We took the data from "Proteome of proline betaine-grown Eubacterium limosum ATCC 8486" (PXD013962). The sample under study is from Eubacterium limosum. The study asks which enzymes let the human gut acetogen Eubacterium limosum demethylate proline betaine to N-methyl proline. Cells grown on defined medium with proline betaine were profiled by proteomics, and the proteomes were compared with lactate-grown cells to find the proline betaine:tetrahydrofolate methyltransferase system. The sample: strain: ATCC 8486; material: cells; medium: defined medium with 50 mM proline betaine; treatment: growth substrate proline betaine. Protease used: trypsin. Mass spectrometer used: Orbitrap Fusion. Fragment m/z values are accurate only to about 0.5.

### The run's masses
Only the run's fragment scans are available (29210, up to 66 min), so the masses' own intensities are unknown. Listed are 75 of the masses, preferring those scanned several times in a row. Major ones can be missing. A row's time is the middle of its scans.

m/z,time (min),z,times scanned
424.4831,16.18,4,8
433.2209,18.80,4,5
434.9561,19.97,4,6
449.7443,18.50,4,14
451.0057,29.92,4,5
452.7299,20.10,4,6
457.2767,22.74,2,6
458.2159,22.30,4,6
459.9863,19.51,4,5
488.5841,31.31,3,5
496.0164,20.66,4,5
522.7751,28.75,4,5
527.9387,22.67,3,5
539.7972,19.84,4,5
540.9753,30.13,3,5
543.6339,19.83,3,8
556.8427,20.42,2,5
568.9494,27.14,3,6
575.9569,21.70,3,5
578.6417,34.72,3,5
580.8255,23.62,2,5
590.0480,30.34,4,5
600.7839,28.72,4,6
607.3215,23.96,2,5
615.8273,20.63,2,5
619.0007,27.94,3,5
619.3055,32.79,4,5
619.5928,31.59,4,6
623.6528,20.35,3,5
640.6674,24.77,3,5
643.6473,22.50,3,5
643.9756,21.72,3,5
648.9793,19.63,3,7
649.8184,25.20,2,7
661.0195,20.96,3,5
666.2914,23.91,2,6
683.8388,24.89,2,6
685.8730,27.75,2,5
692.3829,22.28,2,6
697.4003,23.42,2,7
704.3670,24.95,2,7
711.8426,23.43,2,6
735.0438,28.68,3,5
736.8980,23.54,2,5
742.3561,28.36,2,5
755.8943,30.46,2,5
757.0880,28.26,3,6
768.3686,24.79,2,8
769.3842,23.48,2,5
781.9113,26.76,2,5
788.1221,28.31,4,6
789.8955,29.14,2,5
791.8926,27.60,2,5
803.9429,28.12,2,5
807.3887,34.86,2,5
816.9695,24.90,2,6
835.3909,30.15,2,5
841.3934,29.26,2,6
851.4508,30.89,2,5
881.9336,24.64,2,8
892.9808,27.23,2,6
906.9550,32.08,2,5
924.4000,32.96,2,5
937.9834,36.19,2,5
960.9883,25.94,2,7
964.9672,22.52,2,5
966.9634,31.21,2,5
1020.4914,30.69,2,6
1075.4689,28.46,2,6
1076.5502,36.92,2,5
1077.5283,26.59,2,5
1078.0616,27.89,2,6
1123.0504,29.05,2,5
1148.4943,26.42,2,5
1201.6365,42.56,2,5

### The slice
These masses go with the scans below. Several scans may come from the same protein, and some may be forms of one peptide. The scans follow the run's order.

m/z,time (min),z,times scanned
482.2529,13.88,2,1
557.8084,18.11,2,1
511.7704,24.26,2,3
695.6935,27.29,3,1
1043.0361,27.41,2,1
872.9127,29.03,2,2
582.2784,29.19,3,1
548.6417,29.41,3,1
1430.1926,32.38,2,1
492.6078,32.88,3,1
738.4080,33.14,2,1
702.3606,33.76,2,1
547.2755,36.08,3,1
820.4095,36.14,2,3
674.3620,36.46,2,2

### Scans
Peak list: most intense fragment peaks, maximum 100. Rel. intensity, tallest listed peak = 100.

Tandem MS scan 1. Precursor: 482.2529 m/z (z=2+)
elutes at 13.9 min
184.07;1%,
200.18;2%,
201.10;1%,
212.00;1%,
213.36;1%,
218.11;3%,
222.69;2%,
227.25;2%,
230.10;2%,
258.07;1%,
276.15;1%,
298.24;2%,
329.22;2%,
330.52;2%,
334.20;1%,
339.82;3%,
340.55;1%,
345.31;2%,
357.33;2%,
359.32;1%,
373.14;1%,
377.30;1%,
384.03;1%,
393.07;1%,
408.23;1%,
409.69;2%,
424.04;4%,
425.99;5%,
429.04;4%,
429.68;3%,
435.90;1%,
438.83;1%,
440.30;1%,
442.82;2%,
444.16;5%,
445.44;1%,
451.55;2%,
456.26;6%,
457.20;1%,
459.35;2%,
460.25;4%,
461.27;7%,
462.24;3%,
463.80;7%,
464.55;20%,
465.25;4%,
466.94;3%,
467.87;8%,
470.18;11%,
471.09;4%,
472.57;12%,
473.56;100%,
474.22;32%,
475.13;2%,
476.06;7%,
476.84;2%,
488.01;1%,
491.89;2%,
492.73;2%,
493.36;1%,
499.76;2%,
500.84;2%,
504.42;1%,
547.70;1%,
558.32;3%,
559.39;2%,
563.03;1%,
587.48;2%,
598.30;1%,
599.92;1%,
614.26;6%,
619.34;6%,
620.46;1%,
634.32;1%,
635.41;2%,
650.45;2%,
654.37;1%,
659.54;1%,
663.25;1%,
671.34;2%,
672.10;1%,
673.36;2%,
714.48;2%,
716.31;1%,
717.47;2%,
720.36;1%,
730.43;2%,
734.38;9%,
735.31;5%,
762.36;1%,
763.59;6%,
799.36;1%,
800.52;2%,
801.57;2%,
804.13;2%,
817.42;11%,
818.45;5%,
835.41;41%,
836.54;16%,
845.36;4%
Fragment assignments: 619.34 -> y5; 734.38 -> y6 +D; 835.41 -> y7 +T; 230.10 -> b2 +KT; 474.22 -> b4 +DE; 817.42 -> b7 +ITE; 456.26 -> b4-H2O; 473.56 -> parent-H2O++; 475.13 -> b4 13C; 620.46 -> y5 13C; 735.31 -> y6 13C; 836.54 -> y7 13C
Interpretation: KTDEITEK
Probability: 0.99
Source protein: Iron ABC transporter substrate-binding protein (PTZ04_09190, A0ABT5UNB2)

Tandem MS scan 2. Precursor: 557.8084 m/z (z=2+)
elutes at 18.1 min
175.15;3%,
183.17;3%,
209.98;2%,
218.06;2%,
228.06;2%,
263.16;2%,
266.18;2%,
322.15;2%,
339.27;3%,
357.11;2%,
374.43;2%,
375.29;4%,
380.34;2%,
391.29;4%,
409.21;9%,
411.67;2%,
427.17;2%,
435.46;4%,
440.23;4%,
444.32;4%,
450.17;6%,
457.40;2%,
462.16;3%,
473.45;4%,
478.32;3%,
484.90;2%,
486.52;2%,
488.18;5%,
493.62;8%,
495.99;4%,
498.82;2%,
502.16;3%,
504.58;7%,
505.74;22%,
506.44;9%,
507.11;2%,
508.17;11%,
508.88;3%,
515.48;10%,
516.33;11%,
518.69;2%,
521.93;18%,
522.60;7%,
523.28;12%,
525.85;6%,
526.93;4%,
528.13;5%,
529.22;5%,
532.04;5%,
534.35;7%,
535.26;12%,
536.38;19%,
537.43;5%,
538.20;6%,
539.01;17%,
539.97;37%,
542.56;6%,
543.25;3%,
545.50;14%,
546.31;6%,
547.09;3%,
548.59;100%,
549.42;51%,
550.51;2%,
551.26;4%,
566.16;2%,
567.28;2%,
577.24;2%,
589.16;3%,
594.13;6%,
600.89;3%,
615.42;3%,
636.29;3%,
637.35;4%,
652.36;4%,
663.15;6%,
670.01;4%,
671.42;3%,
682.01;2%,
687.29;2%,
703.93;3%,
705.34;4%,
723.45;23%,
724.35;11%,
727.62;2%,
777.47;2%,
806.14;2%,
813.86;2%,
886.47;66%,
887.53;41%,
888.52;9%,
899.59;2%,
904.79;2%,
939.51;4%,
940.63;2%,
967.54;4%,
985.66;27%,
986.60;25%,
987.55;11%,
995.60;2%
Fragment assignments: 175.15 -> y1 +R; 409.21 -> y3 +AY; 508.17 -> y4 +V; 636.29 -> y5 +Q; 723.45 -> y6 +S; 886.47 -> y7 +Y; 985.66 -> y8 +V; 493.62 -> y8++; 391.29 -> b3 +KVY; 478.32 -> b4 +S; 939.51 -> b8; 967.54 -> y8-H2O; 548.59 -> parent-H2O++; 724.35 -> y6 13C; 887.53 -> y7 13C; 940.63 -> b8 13C
Interpretation: KVYSQVAYR via the M+1 peak
Probability: 0.99
Source protein: Iron ABC transporter substrate-binding protein (PTZ04_09190, A0ABT5UNB2)

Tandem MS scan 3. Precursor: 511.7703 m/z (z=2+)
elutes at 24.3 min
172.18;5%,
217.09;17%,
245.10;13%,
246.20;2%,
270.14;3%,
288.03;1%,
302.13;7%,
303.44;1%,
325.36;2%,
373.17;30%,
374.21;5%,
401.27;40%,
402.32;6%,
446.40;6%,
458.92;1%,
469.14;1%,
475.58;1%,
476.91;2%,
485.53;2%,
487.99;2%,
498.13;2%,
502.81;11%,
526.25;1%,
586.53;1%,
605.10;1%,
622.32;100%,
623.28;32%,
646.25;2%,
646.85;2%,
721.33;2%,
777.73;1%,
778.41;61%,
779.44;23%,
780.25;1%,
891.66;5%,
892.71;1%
Fragment assignments: 622.32 -> y5; 778.41 -> y7 +GV; 891.66 -> y8 +L; 446.40 -> y8++; 245.10 -> b2 +ML; 302.13 -> b3 +G; 401.27 -> b4 +V; 217.09 -> a2; 373.17 -> a4; 502.81 -> parent-H2O++; 402.32 -> b4 13C; 623.28 -> y5 13C; 779.44 -> y7 13C; 892.71 -> y8 13C
Interpretation: MLGVPYSQK
Probability: 0.99
Source protein: Iron ABC transporter substrate-binding protein (PTZ04_09190, A0ABT5UNB2)

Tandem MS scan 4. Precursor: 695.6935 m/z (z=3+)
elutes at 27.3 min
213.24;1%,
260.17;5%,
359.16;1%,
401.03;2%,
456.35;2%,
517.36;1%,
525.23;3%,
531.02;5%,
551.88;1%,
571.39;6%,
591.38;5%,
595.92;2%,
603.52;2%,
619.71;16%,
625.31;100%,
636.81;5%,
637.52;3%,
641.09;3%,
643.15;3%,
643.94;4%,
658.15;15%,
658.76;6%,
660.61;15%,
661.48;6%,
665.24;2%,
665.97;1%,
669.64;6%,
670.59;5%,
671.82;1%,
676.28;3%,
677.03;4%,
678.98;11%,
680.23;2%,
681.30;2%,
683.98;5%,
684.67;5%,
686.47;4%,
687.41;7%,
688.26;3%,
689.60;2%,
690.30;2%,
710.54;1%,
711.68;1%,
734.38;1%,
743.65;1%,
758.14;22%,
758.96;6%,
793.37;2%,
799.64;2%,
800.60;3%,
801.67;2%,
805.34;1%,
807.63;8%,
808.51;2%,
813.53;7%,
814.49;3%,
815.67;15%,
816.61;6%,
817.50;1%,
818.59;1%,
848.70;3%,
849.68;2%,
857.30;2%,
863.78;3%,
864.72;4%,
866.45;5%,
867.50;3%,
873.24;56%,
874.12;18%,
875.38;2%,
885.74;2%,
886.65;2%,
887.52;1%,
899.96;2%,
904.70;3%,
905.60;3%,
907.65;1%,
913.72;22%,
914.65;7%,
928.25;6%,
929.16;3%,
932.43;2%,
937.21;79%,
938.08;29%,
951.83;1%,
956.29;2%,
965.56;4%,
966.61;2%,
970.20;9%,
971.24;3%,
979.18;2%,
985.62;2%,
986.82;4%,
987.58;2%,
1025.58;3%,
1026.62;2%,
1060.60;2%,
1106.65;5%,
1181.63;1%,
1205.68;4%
Fragment assignments: 260.17 -> y2 +LK; 813.53 -> y6; 1025.58 -> y8 +PD; 591.38 -> y9++ +R; 758.14 -> y12++ +YAV; 815.67 -> y13++ +D; 873.24 -> y14++ +D; 937.21 -> y15++ +K; 625.31 -> y15+++; 658.15 -> y16+++ +V; 456.35 -> b4; 571.39 -> b5 +D; 531.02 -> b9++; 913.72 -> b15++; 970.20 -> b16++ +L; 814.49 -> y6 13C; 1026.62 -> y8 13C
Interpretation: LVKDDYAVRPDFYNELK
Probability: 0.99
Source protein: Iron ABC transporter substrate-binding protein (PTZ04_09190, A0ABT5UNB2)

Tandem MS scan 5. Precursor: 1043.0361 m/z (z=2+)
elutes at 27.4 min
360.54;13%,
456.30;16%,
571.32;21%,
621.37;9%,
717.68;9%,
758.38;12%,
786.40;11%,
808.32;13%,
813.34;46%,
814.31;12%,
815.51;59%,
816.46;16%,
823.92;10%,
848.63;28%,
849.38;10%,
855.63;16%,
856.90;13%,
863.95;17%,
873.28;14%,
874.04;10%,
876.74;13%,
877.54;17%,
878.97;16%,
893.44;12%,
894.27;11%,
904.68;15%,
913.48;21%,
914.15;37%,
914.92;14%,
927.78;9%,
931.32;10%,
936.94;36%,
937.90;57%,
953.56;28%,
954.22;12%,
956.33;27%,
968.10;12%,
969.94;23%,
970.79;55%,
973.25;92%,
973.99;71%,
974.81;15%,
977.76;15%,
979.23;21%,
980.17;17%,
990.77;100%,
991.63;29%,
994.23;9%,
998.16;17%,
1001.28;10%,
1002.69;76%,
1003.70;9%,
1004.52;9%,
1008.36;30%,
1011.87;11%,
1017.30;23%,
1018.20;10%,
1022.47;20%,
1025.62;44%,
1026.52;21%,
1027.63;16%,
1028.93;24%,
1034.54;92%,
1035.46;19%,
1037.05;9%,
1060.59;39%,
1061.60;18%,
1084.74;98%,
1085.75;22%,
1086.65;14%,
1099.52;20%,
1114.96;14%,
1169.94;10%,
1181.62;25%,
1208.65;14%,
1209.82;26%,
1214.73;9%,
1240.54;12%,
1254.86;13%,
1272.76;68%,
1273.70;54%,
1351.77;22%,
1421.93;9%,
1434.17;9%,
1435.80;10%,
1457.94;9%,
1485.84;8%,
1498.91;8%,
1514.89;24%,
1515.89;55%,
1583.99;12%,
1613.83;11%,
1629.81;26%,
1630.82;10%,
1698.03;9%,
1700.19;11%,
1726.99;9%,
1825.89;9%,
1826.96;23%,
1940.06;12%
The same neutral mass as scan 4, in a different charge state and at about the same time. Recurring here: that scan's b4, b5, y6, y8, y13++ and y15++.
Fragment assignments: 813.34 -> y6; 1025.62 -> y8 +PD; 1181.62 -> y9 +R; 1351.77 -> y11 +AV; 1514.89 -> y12 +Y; 1629.81 -> y13 +D; 815.51 -> y13++; 936.94 -> y15++ +KD; 456.30 -> b4; 571.32 -> b5 +D; 1060.59 -> b9; 1272.76 -> b11 +PD; 1825.89 -> b15; 814.31 -> y6 13C; 1026.52 -> y8 13C; 1061.60 -> b9 13C; 1273.70 -> b11 13C; 1630.82 -> y13 13C
Interpretation: LVKDDYAVRPDFYNELK
Probability: 0.99
Source protein: Iron ABC transporter substrate-binding protein (PTZ04_09190, A0ABT5UNB2)

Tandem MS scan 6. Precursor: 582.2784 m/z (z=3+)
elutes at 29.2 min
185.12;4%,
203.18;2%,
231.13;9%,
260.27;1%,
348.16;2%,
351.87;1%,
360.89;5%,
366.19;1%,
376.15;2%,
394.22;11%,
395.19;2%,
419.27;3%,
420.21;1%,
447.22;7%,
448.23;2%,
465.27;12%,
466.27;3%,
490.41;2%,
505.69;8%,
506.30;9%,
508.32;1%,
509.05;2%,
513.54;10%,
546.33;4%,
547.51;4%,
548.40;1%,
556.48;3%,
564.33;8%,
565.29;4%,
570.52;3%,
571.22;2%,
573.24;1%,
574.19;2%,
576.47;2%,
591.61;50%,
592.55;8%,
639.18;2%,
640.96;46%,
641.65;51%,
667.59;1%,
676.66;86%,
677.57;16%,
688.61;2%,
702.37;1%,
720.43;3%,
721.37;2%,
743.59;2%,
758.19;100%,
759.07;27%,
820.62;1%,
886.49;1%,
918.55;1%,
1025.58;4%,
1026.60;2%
Against scan 5, this peptide measures about 340.24 Da lighter. Shared peaks include that scan's y8. Shifted by that mass: scan 5's b5 to 231.13 (b2 here), b9 to 720.43 (b6 here).
Fragment assignments: 1025.58 -> y8; 513.54 -> y8++; 591.61 -> y9++ +R; 640.96 -> y10++ +V; 676.66 -> y11++ +A; 758.19 -> y12++ +Y; 505.69 -> y12+++; 231.13 -> b2 +DD; 394.22 -> b3 +Y; 465.27 -> b4 +A; 564.33 -> b5 +V; 720.43 -> b6 +R; 360.89 -> b6++; 447.22 -> b4-H2O; 546.33 -> b5-H2O; 203.18 -> a2; 395.19 -> b3 13C; 448.23 -> b4-H2O 13C; 466.27 -> b4 13C; 565.29 -> b5 13C; 721.37 -> b6 13C; 1026.60 -> y8 13C
Interpretation: DDYAVRPDFYNELK
Probability: 0.99
Source protein: Iron ABC transporter substrate-binding protein (PTZ04_09190, A0ABT5UNB2)

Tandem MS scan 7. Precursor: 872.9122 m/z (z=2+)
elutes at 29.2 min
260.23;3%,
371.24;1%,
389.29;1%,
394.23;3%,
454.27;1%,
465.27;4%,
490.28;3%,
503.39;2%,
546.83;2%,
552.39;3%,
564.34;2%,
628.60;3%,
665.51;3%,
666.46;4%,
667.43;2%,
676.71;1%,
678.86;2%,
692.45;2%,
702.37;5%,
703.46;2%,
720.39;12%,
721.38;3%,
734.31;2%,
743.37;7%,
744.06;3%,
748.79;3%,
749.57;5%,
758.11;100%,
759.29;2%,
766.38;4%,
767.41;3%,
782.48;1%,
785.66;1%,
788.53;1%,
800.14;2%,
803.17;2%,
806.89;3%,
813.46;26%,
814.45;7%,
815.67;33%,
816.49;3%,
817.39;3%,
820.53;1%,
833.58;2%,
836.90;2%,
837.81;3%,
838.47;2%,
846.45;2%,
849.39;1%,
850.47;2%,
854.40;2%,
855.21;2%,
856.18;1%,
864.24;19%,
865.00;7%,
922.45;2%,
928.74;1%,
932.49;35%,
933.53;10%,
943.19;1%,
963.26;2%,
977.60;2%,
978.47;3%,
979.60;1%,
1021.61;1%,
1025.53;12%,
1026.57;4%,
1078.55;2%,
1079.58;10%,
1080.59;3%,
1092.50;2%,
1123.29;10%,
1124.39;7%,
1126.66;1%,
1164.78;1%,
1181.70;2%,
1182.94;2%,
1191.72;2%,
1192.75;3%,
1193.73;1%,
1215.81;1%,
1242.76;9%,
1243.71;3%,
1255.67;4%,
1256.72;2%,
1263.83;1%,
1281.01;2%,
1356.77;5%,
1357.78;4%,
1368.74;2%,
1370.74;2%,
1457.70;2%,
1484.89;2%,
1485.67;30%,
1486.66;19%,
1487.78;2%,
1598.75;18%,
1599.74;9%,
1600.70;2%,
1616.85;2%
The same neutral mass as scan 6, in a different charge state and at about the same time. The peaks in common include that scan's b3, b4, b5, b6, y8 and y12++.
Fragment assignments: 260.23 -> y2 +LK; 389.29 -> y3 +E; 666.46 -> y5 +YN; 813.46 -> y6 +F; 1025.53 -> y8 +PD; 1181.70 -> y9 +R; 758.11 -> y12++ +YAV; 815.67 -> y13++ +D; 394.23 -> b3 +DDY; 465.27 -> b4 +A; 564.34 -> b5 +V; 720.39 -> b6 +R; 817.39 -> b7 +P; 932.49 -> b8 +D; 1079.58 -> b9 +F; 1242.76 -> b10 +Y; 1356.77 -> b11 +N; 1485.67 -> b12 +E; 1598.75 -> b13 +L; 702.37 -> b6-H2O; 1457.70 -> a12; 864.24 -> parent-H2O++; 667.43 -> y5 13C; 721.38 -> b6 13C; 814.45 -> y6 13C; 933.53 -> b8 13C; 1026.57 -> y8 13C; 1080.59 -> b9 13C; 1243.71 -> b10 13C; 1357.78 -> b11 13C; 1486.66 -> b12 13C; 1599.74 -> b13 13C
Interpretation: DDYAVRPDFYNELK
Probability: 0.99
Source protein: Iron ABC transporter substrate-binding protein (PTZ04_09190, A0ABT5UNB2)

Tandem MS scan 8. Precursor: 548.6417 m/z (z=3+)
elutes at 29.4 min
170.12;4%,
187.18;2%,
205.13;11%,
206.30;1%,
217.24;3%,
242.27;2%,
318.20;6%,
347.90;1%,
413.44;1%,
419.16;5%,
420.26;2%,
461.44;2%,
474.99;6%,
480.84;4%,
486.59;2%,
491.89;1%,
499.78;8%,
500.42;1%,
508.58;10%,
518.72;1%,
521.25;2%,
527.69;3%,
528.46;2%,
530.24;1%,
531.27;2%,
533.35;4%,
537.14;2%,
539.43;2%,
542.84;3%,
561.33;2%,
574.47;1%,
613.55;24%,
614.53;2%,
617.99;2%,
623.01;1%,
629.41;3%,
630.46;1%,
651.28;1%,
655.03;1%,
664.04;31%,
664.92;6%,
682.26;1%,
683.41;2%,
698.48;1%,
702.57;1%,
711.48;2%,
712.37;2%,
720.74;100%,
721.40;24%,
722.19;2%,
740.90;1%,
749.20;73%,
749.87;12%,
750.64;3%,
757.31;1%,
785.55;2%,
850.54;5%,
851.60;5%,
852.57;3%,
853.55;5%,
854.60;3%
Fragment assignments: 205.13 -> y2 +GE; 318.20 -> y3 +L; 419.16 -> y4 +T; 629.41 -> y6 +PI; 508.58 -> b9++; 613.55 -> b11++ +PI; 664.04 -> b12++ +T; 720.74 -> b13++ +L; 749.20 -> b14++ +G; 187.18 -> y2-H2O; 542.84 -> parent-H2O+++; 630.46 -> y6 13C
Interpretation: LKDAGLNFRPITLGE
Probability: 0.99
Source protein: Iron ABC transporter substrate-binding protein (PTZ04_09190, A0ABT5UNB2)

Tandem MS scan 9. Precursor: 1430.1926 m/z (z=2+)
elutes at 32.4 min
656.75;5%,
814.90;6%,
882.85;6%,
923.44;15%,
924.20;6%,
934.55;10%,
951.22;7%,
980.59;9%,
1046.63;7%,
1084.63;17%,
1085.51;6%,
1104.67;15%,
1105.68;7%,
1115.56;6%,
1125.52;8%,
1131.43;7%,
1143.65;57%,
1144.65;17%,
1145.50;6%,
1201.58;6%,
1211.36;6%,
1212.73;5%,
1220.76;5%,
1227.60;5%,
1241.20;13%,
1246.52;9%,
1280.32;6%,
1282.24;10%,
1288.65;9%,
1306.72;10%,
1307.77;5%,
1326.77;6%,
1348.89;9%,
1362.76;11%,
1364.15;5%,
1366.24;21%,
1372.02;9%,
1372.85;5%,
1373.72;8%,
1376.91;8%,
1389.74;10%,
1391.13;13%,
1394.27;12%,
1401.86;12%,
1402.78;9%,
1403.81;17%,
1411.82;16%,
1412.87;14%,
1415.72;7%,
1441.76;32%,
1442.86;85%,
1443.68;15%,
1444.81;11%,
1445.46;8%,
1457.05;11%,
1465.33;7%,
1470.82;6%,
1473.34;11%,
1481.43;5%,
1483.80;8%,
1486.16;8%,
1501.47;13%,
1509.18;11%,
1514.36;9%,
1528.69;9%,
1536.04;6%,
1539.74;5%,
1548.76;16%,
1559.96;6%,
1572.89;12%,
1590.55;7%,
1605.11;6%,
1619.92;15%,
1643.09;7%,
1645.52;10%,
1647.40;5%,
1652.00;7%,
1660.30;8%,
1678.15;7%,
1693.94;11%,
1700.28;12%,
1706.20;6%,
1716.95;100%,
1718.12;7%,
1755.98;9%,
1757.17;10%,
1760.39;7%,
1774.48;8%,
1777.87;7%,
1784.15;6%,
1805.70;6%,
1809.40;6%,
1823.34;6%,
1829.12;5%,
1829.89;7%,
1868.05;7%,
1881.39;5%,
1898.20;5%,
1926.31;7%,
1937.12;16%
Fragment assignments: 934.55 -> y9; 1104.67 -> y11 +GI; 1619.92 -> y16; 1716.95 -> y17 +P; 1937.12 -> y19 +GY; 1366.24 -> y27++; 1401.86 -> y28++ +A; 923.44 -> b10; 980.59 -> b11 +G; 1143.65 -> b12 +Y; 1755.98 -> b18; 1125.52 -> b12-H2O; 1115.56 -> a12; 1105.68 -> y11 13C; 1144.65 -> b12 13C; 1718.12 -> y17 13C; 1757.17 -> b18 13C
Interpretation: GAHGIEGTEAGYPPFSALGITNVADETGK
Probability: 0.90
Source protein: Iron ABC transporter substrate-binding protein (PTZ04_09190, A0ABT5UNB2)

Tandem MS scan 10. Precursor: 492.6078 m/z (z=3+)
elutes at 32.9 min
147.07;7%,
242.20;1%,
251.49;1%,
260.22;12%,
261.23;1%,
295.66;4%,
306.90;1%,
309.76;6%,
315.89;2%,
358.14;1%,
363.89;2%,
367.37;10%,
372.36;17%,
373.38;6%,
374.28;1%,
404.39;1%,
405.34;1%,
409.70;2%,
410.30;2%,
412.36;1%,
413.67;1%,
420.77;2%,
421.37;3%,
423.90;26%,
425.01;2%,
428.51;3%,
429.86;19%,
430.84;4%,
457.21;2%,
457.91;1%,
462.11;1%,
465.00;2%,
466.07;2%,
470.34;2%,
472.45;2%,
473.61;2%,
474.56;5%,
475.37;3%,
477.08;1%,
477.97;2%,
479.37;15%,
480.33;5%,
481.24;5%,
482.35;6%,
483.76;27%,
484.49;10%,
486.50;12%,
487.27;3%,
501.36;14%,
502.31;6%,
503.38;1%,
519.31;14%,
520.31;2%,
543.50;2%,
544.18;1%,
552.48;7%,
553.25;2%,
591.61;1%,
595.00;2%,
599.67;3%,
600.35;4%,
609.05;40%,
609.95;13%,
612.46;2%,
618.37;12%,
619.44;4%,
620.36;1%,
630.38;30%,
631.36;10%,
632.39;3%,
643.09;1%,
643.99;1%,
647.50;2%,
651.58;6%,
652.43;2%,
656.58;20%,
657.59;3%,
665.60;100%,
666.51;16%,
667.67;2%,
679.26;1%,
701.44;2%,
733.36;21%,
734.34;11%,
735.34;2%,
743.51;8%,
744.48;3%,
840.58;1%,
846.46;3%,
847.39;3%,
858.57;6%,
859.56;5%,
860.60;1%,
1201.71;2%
Fragment assignments: 147.07 -> y1 +K; 260.22 -> y2 +L; 501.36 -> y4 +QI; 630.38 -> y5 +E; 315.89 -> y5++; 743.51 -> y6 +L; 372.36 -> y6++; 858.57 -> y7 +D; 429.86 -> y7++; 519.31 -> b5; 618.37 -> b6 +V; 309.76 -> b6++; 733.36 -> b7 +D; 367.37 -> b7++; 846.46 -> b8 +L; 423.90 -> b8++; 552.48 -> b10++ +EQ; 609.05 -> b11++ +I; 665.60 -> b12++ +L; 656.58 -> b12-H2O++; 479.37 -> y8++ or b9-H2O++; 520.31 -> b5 13C; 619.44 -> b6 13C; 631.36 -> y5 13C; 734.34 -> b7 13C; 744.48 -> y6 13C
Interpretation: KGAFDVDLEQILK
Probability: 0.99
Source protein: Iron ABC transporter substrate-binding protein (PTZ04_09190, A0ABT5UNB2)

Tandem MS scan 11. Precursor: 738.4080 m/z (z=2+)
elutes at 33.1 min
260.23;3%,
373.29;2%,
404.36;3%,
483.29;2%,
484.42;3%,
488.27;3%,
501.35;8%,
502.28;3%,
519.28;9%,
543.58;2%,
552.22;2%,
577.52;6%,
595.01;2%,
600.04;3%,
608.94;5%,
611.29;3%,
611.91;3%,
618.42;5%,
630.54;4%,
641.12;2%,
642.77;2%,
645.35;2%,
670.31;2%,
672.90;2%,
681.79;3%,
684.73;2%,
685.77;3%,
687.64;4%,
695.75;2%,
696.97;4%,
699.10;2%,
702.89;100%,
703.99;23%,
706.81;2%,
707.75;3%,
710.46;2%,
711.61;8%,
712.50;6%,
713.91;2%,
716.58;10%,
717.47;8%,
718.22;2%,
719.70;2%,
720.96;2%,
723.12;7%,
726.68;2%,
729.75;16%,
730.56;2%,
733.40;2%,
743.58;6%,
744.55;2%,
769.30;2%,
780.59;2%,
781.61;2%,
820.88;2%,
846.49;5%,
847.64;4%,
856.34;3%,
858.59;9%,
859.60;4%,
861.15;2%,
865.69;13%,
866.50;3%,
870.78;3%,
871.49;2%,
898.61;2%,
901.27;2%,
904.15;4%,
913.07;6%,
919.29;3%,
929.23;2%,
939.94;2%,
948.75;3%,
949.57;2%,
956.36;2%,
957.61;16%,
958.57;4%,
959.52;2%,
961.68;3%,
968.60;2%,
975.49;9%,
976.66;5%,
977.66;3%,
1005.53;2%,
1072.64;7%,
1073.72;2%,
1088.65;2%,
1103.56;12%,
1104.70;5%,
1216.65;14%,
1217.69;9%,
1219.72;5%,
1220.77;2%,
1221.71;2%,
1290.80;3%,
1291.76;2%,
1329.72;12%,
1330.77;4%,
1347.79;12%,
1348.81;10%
Same neutral mass as scan 10, in a different charge state and at about the same time. The peaks in common include that scan's b6, b7, b8, y2, y4, y5, y6 and y7.
Fragment assignments: 260.23 -> y2 +LK; 373.29 -> y3 +I; 501.35 -> y4 +Q; 630.54 -> y5 +E; 743.58 -> y6 +L; 858.59 -> y7 +D; 957.61 -> y8 +V; 1072.64 -> y9 +D; 1219.72 -> y10 +F; 1290.80 -> y11 +A; 1347.79 -> y12 +G; 404.36 -> b4; 519.28 -> b5 +D; 618.42 -> b6 +V; 733.40 -> b7 +D; 846.49 -> b8 +L; 975.49 -> b9 +E; 1103.56 -> b10 +Q; 1216.65 -> b11 +I; 1329.72 -> b12 +L; 483.29 -> y4-H2O; 484.42 -> y4-NH3; 729.75 -> parent-H2O++; 744.55 -> y6 13C; 859.60 -> y7 13C; 976.66 -> b9 13C; 1073.72 -> y9 13C; 1104.70 -> b10 13C; 1217.69 -> b11 13C; 1220.77 -> y10 13C; 1291.76 -> y11 13C; 1348.81 -> y12 13C
Interpretation: KGAFDVDLEQILK
Probability: 0.99
Source protein: Iron ABC transporter substrate-binding protein (PTZ04_09190, A0ABT5UNB2)

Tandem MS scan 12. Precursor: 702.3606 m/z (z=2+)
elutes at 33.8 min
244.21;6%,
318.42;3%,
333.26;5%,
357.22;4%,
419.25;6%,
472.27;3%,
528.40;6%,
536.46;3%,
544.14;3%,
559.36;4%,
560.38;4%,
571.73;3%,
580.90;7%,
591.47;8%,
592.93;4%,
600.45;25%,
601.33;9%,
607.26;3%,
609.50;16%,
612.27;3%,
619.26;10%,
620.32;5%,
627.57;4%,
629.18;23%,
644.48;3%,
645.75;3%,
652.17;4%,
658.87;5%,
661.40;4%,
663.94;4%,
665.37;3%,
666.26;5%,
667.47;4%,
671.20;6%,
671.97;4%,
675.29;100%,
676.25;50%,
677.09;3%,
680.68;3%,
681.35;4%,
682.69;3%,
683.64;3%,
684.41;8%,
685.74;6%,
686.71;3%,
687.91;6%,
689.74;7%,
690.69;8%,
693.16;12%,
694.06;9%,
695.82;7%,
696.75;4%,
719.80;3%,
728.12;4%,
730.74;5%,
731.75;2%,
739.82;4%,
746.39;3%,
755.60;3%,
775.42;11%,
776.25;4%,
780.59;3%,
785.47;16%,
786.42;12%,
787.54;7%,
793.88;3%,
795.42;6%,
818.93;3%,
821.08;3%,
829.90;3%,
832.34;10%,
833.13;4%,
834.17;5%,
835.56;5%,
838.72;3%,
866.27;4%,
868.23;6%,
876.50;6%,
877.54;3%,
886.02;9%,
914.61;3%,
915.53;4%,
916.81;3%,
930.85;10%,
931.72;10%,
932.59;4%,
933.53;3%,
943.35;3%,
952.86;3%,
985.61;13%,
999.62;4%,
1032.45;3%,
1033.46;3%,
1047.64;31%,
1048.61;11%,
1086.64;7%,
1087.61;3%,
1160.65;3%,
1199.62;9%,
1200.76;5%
Fragment assignments: 419.25 -> y4; 785.47 -> y7 +RPI; 1047.64 -> y9 +N(deam)F; 1160.65 -> y10 +L; 609.50 -> y11++ +G; 244.21 -> b3 +DAG; 357.22 -> b4 +L; 472.27 -> b5 +N(deam); 619.26 -> b6 +F; 775.42 -> b7 +R; 985.61 -> b9 +PI; 1086.64 -> b10 +T; 1199.62 -> b11 +L; 914.61 -> y8-H2O; 915.53 -> y8-NH3; 600.45 -> b11++ or y11-H2O++; 629.18 -> y6 or b12++; 693.16 -> parent-H2O++; 620.32 -> b6 13C; 776.25 -> b7 13C; 1048.61 -> y9 13C; 1087.61 -> b10 13C; 1200.76 -> b11 13C
Interpretation: DAGLN(deam)FRPITLGE
Probability: 0.99
Source protein: Iron ABC transporter substrate-binding protein (PTZ04_09190, A0ABT5UNB2)

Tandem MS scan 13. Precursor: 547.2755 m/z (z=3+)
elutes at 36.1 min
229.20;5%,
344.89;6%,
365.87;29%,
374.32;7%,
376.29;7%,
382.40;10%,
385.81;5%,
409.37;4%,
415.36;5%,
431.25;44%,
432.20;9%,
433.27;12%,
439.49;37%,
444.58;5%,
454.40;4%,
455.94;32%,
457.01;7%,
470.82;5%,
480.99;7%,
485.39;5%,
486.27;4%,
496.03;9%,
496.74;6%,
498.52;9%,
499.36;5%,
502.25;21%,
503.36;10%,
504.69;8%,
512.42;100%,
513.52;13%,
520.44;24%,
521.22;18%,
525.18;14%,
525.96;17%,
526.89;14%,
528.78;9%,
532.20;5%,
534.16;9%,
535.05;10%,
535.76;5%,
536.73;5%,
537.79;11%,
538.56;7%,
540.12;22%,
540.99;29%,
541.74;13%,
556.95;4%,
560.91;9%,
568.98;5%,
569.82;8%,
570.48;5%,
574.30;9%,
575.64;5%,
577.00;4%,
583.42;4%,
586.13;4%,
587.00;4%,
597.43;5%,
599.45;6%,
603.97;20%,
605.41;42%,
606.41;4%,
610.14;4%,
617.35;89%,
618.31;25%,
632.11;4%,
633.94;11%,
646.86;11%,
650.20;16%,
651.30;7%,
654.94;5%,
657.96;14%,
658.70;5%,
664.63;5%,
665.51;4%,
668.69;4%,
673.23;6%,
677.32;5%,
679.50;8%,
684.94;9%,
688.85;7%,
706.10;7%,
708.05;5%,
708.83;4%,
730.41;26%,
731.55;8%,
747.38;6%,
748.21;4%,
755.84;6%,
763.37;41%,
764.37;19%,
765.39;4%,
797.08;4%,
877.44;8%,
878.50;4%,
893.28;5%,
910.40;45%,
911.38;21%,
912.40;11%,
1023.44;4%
Fragment assignments: 374.32 -> y3 +NLK; 431.25 -> y4 +G; 502.25 -> y5 +A; 617.35 -> y6 +D; 730.41 -> y7 +L; 365.87 -> y7++; 877.44 -> y8 +F; 439.49 -> y8++; 496.03 -> y9++ +L; 650.20 -> b5; 763.37 -> b6 +L; 910.40 -> b7 +F; 455.94 -> b7++; 1023.44 -> b8 +L; 512.42 -> b8++; 569.82 -> b9++ +D; 605.41 -> b10++ +A; 633.94 -> b11++ +G; 747.38 -> b13++ +NL; 560.91 -> b9-H2O++; 432.20 -> y4 13C; 618.31 -> y6 13C; 651.30 -> b5 13C; 731.55 -> y7 13C; 764.37 -> b6 13C; 878.50 -> y8 13C; 911.38 -> b7 13C
Interpretation: WNADYLFLDAGNLK
Probability: 0.99
Source protein: Iron ABC transporter substrate-binding protein (PTZ04_09190, A0ABT5UNB2)

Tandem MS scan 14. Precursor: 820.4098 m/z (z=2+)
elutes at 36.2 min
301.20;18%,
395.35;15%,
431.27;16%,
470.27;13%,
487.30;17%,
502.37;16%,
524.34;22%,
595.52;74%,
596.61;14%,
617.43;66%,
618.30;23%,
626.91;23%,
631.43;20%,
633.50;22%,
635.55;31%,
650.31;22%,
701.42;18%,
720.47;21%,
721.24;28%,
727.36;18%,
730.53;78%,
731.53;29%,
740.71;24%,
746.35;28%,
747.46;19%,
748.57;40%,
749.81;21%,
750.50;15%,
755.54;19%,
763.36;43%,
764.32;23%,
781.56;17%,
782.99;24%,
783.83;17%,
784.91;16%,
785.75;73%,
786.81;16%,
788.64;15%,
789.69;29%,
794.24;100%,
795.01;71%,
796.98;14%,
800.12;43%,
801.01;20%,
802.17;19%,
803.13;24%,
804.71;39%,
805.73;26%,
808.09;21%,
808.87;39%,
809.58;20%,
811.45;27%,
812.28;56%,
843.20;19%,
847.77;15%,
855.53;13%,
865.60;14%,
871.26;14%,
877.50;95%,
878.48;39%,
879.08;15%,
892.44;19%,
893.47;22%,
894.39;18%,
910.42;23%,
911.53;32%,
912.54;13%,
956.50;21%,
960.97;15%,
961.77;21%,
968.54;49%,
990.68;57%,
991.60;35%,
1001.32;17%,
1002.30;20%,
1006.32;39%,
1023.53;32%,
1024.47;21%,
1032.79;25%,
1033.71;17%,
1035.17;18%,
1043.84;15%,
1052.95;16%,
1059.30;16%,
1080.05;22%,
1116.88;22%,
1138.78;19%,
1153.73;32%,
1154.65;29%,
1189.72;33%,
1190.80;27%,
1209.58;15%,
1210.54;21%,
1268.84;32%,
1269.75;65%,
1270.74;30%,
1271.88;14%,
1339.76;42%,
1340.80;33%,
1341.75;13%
Same neutral mass as scan 13, at another charge and at about the same time. The peaks in common include that scan's b6, b7, b8, y4, y5, y6, y7 and y8.
Fragment assignments: 431.27 -> y4; 502.37 -> y5 +A; 617.43 -> y6 +D; 730.53 -> y7 +L; 877.50 -> y8 +F; 990.68 -> y9 +L; 1153.73 -> y10 +Y; 1268.84 -> y11 +D; 1339.76 -> y12 +A; 301.20 -> b2 +WN; 487.30 -> b4 +AD; 650.31 -> b5 +Y; 763.36 -> b6 +L; 910.42 -> b7 +F; 1023.53 -> b8 +L; 1209.58 -> b10 +DA; 470.27 -> b4-NH3; 746.35 -> b6-NH3; 892.44 -> b7-H2O; 893.47 -> b7-NH3; 811.45 -> parent-H2O++; 618.30 -> y6 13C; 731.53 -> y7 13C; 764.32 -> b6 13C; 878.48 -> y8 13C; 991.60 -> y9 13C; 1024.47 -> b8 13C; 1154.65 -> y10 13C; 1340.80 -> y12 13C
Interpretation: WNADYLFLDAGNLK
Probability: 0.99
Source protein: Iron ABC transporter substrate-binding protein (PTZ04_09190, A0ABT5UNB2)

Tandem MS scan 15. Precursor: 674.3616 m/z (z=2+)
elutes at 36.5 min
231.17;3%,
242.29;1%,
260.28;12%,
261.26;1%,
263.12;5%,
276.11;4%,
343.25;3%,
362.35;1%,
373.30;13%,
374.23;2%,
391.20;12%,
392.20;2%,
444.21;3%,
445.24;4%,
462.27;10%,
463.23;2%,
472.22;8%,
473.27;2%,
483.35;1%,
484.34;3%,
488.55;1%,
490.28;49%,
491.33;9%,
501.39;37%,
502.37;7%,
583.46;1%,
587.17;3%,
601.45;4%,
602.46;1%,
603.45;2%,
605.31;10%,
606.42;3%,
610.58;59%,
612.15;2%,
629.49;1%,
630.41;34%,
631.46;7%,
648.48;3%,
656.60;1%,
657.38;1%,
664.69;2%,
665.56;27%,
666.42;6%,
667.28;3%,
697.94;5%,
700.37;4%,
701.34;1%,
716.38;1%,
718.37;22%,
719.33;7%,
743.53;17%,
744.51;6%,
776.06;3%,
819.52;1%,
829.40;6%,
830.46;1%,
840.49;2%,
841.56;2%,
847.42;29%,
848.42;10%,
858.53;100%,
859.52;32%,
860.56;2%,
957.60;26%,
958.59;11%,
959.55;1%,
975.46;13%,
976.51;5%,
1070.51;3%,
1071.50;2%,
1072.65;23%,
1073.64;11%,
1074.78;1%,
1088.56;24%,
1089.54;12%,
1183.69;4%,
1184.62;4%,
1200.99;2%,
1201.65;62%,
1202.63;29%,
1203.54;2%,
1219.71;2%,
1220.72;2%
Compared with scan 11, this peptide measures about 128.09 Da lighter. The peaks in common include that scan's y2, y3, y4, y5, y6, y7, y8 and y9. Moved by the same mass: that scan's b4 to 276.11 (b3 here), b5 to 391.20 (b4 here), b6 to 490.28 (b5 here), b7 to 605.31 (b6 here), b8 to 718.37 (b7 here).
Fragment assignments: 260.28 -> y2 +LK; 373.30 -> y3 +I; 501.39 -> y4 +Q; 630.41 -> y5 +E; 743.53 -> y6 +L; 858.53 -> y7 +D; 957.60 -> y8 +V; 1072.65 -> y9 +D; 610.58 -> y10++ +F; 276.11 -> b3 +GAF; 391.20 -> b4 +D; 490.28 -> b5 +V; 605.31 -> b6 +D; 718.37 -> b7 +L; 847.42 -> b8 +E; 975.46 -> b9 +Q; 1088.56 -> b10 +I; 1201.65 -> b11 +L; 484.34 -> y4-NH3; 841.56 -> y7-NH3; 472.22 -> b5-H2O; 700.37 -> b7-H2O; 829.40 -> b8-H2O; 1070.51 -> b10-H2O; 1183.69 -> b11-H2O; 462.27 -> a5; 665.56 -> parent-H2O++; 374.23 -> y3 13C; 392.20 -> b4 13C; 473.27 -> b5-H2O 13C; 491.33 -> b5 13C; 502.37 -> y4 13C; 606.42 -> b6 13C; 631.46 -> y5 13C; 701.34 -> b7-H2O 13C; 719.33 -> b7 13C; 744.51 -> y6 13C; 830.46 -> b8-H2O 13C; 848.42 -> b8 13C; 859.52 -> y7 13C; 958.59 -> y8 13C; 976.51 -> b9 13C; 1073.64 -> y9 13C; 1089.54 -> b10 13C
Interpretation: GAFDVDLEQILK
Probability: 0.99
Source protein: Iron ABC transporter substrate-binding protein (PTZ04_09190, A0ABT5UNB2)

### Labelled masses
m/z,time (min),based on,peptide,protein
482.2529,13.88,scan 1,KTDEITEK,Iron ABC transporter substrate-binding protein (A0ABT5UNB2)
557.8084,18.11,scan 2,KVYSQVAYR via the M+1 peak,Iron ABC transporter substrate-binding protein (A0ABT5UNB2)
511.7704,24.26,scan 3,MLGVPYSQK,Iron ABC transporter substrate-binding protein (A0ABT5UNB2)
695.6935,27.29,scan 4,LVKDDYAVRPDFYNELK,Iron ABC transporter substrate-binding protein (A0ABT5UNB2)
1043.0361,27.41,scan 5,LVKDDYAVRPDFYNELK,Iron ABC transporter substrate-binding protein (A0ABT5UNB2)
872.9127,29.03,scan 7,DDYAVRPDFYNELK,Iron ABC transporter substrate-binding protein (A0ABT5UNB2)
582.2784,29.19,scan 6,DDYAVRPDFYNELK,Iron ABC transporter substrate-binding protein (A0ABT5UNB2)
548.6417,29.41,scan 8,LKDAGLNFRPITLGE,Iron ABC transporter substrate-binding protein (A0ABT5UNB2)
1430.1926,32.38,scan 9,GAHGIEGTEAGYPPFSALGITNVADETGK,Iron ABC transporter substrate-binding protein (A0ABT5UNB2)
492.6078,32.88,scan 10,KGAFDVDLEQILK,Iron ABC transporter substrate-binding protein (A0ABT5UNB2)
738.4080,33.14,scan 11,KGAFDVDLEQILK,Iron ABC transporter substrate-binding protein (A0ABT5UNB2)
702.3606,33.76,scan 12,DAGLN(deam)FRPITLGE,Iron ABC transporter substrate-binding protein (A0ABT5UNB2)
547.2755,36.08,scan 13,WNADYLFLDAGNLK,Iron ABC transporter substrate-binding protein (A0ABT5UNB2)
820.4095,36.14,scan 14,WNADYLFLDAGNLK,Iron ABC transporter substrate-binding protein (A0ABT5UNB2)
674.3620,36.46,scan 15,GAFDVDLEQILK,Iron ABC transporter substrate-binding protein (A0ABT5UNB2)

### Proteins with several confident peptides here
- Scans 1, 2, 3, 4, 5, 6, 7, 8, 9, 10, 11, 12, 13, 14 and 15: 11 peptides of Iron ABC transporter substrate-binding protein (PTZ04_09190, A0ABT5UNB2). These scans cover residues 215-287, 293-301 and 334-365 of its 365 residues.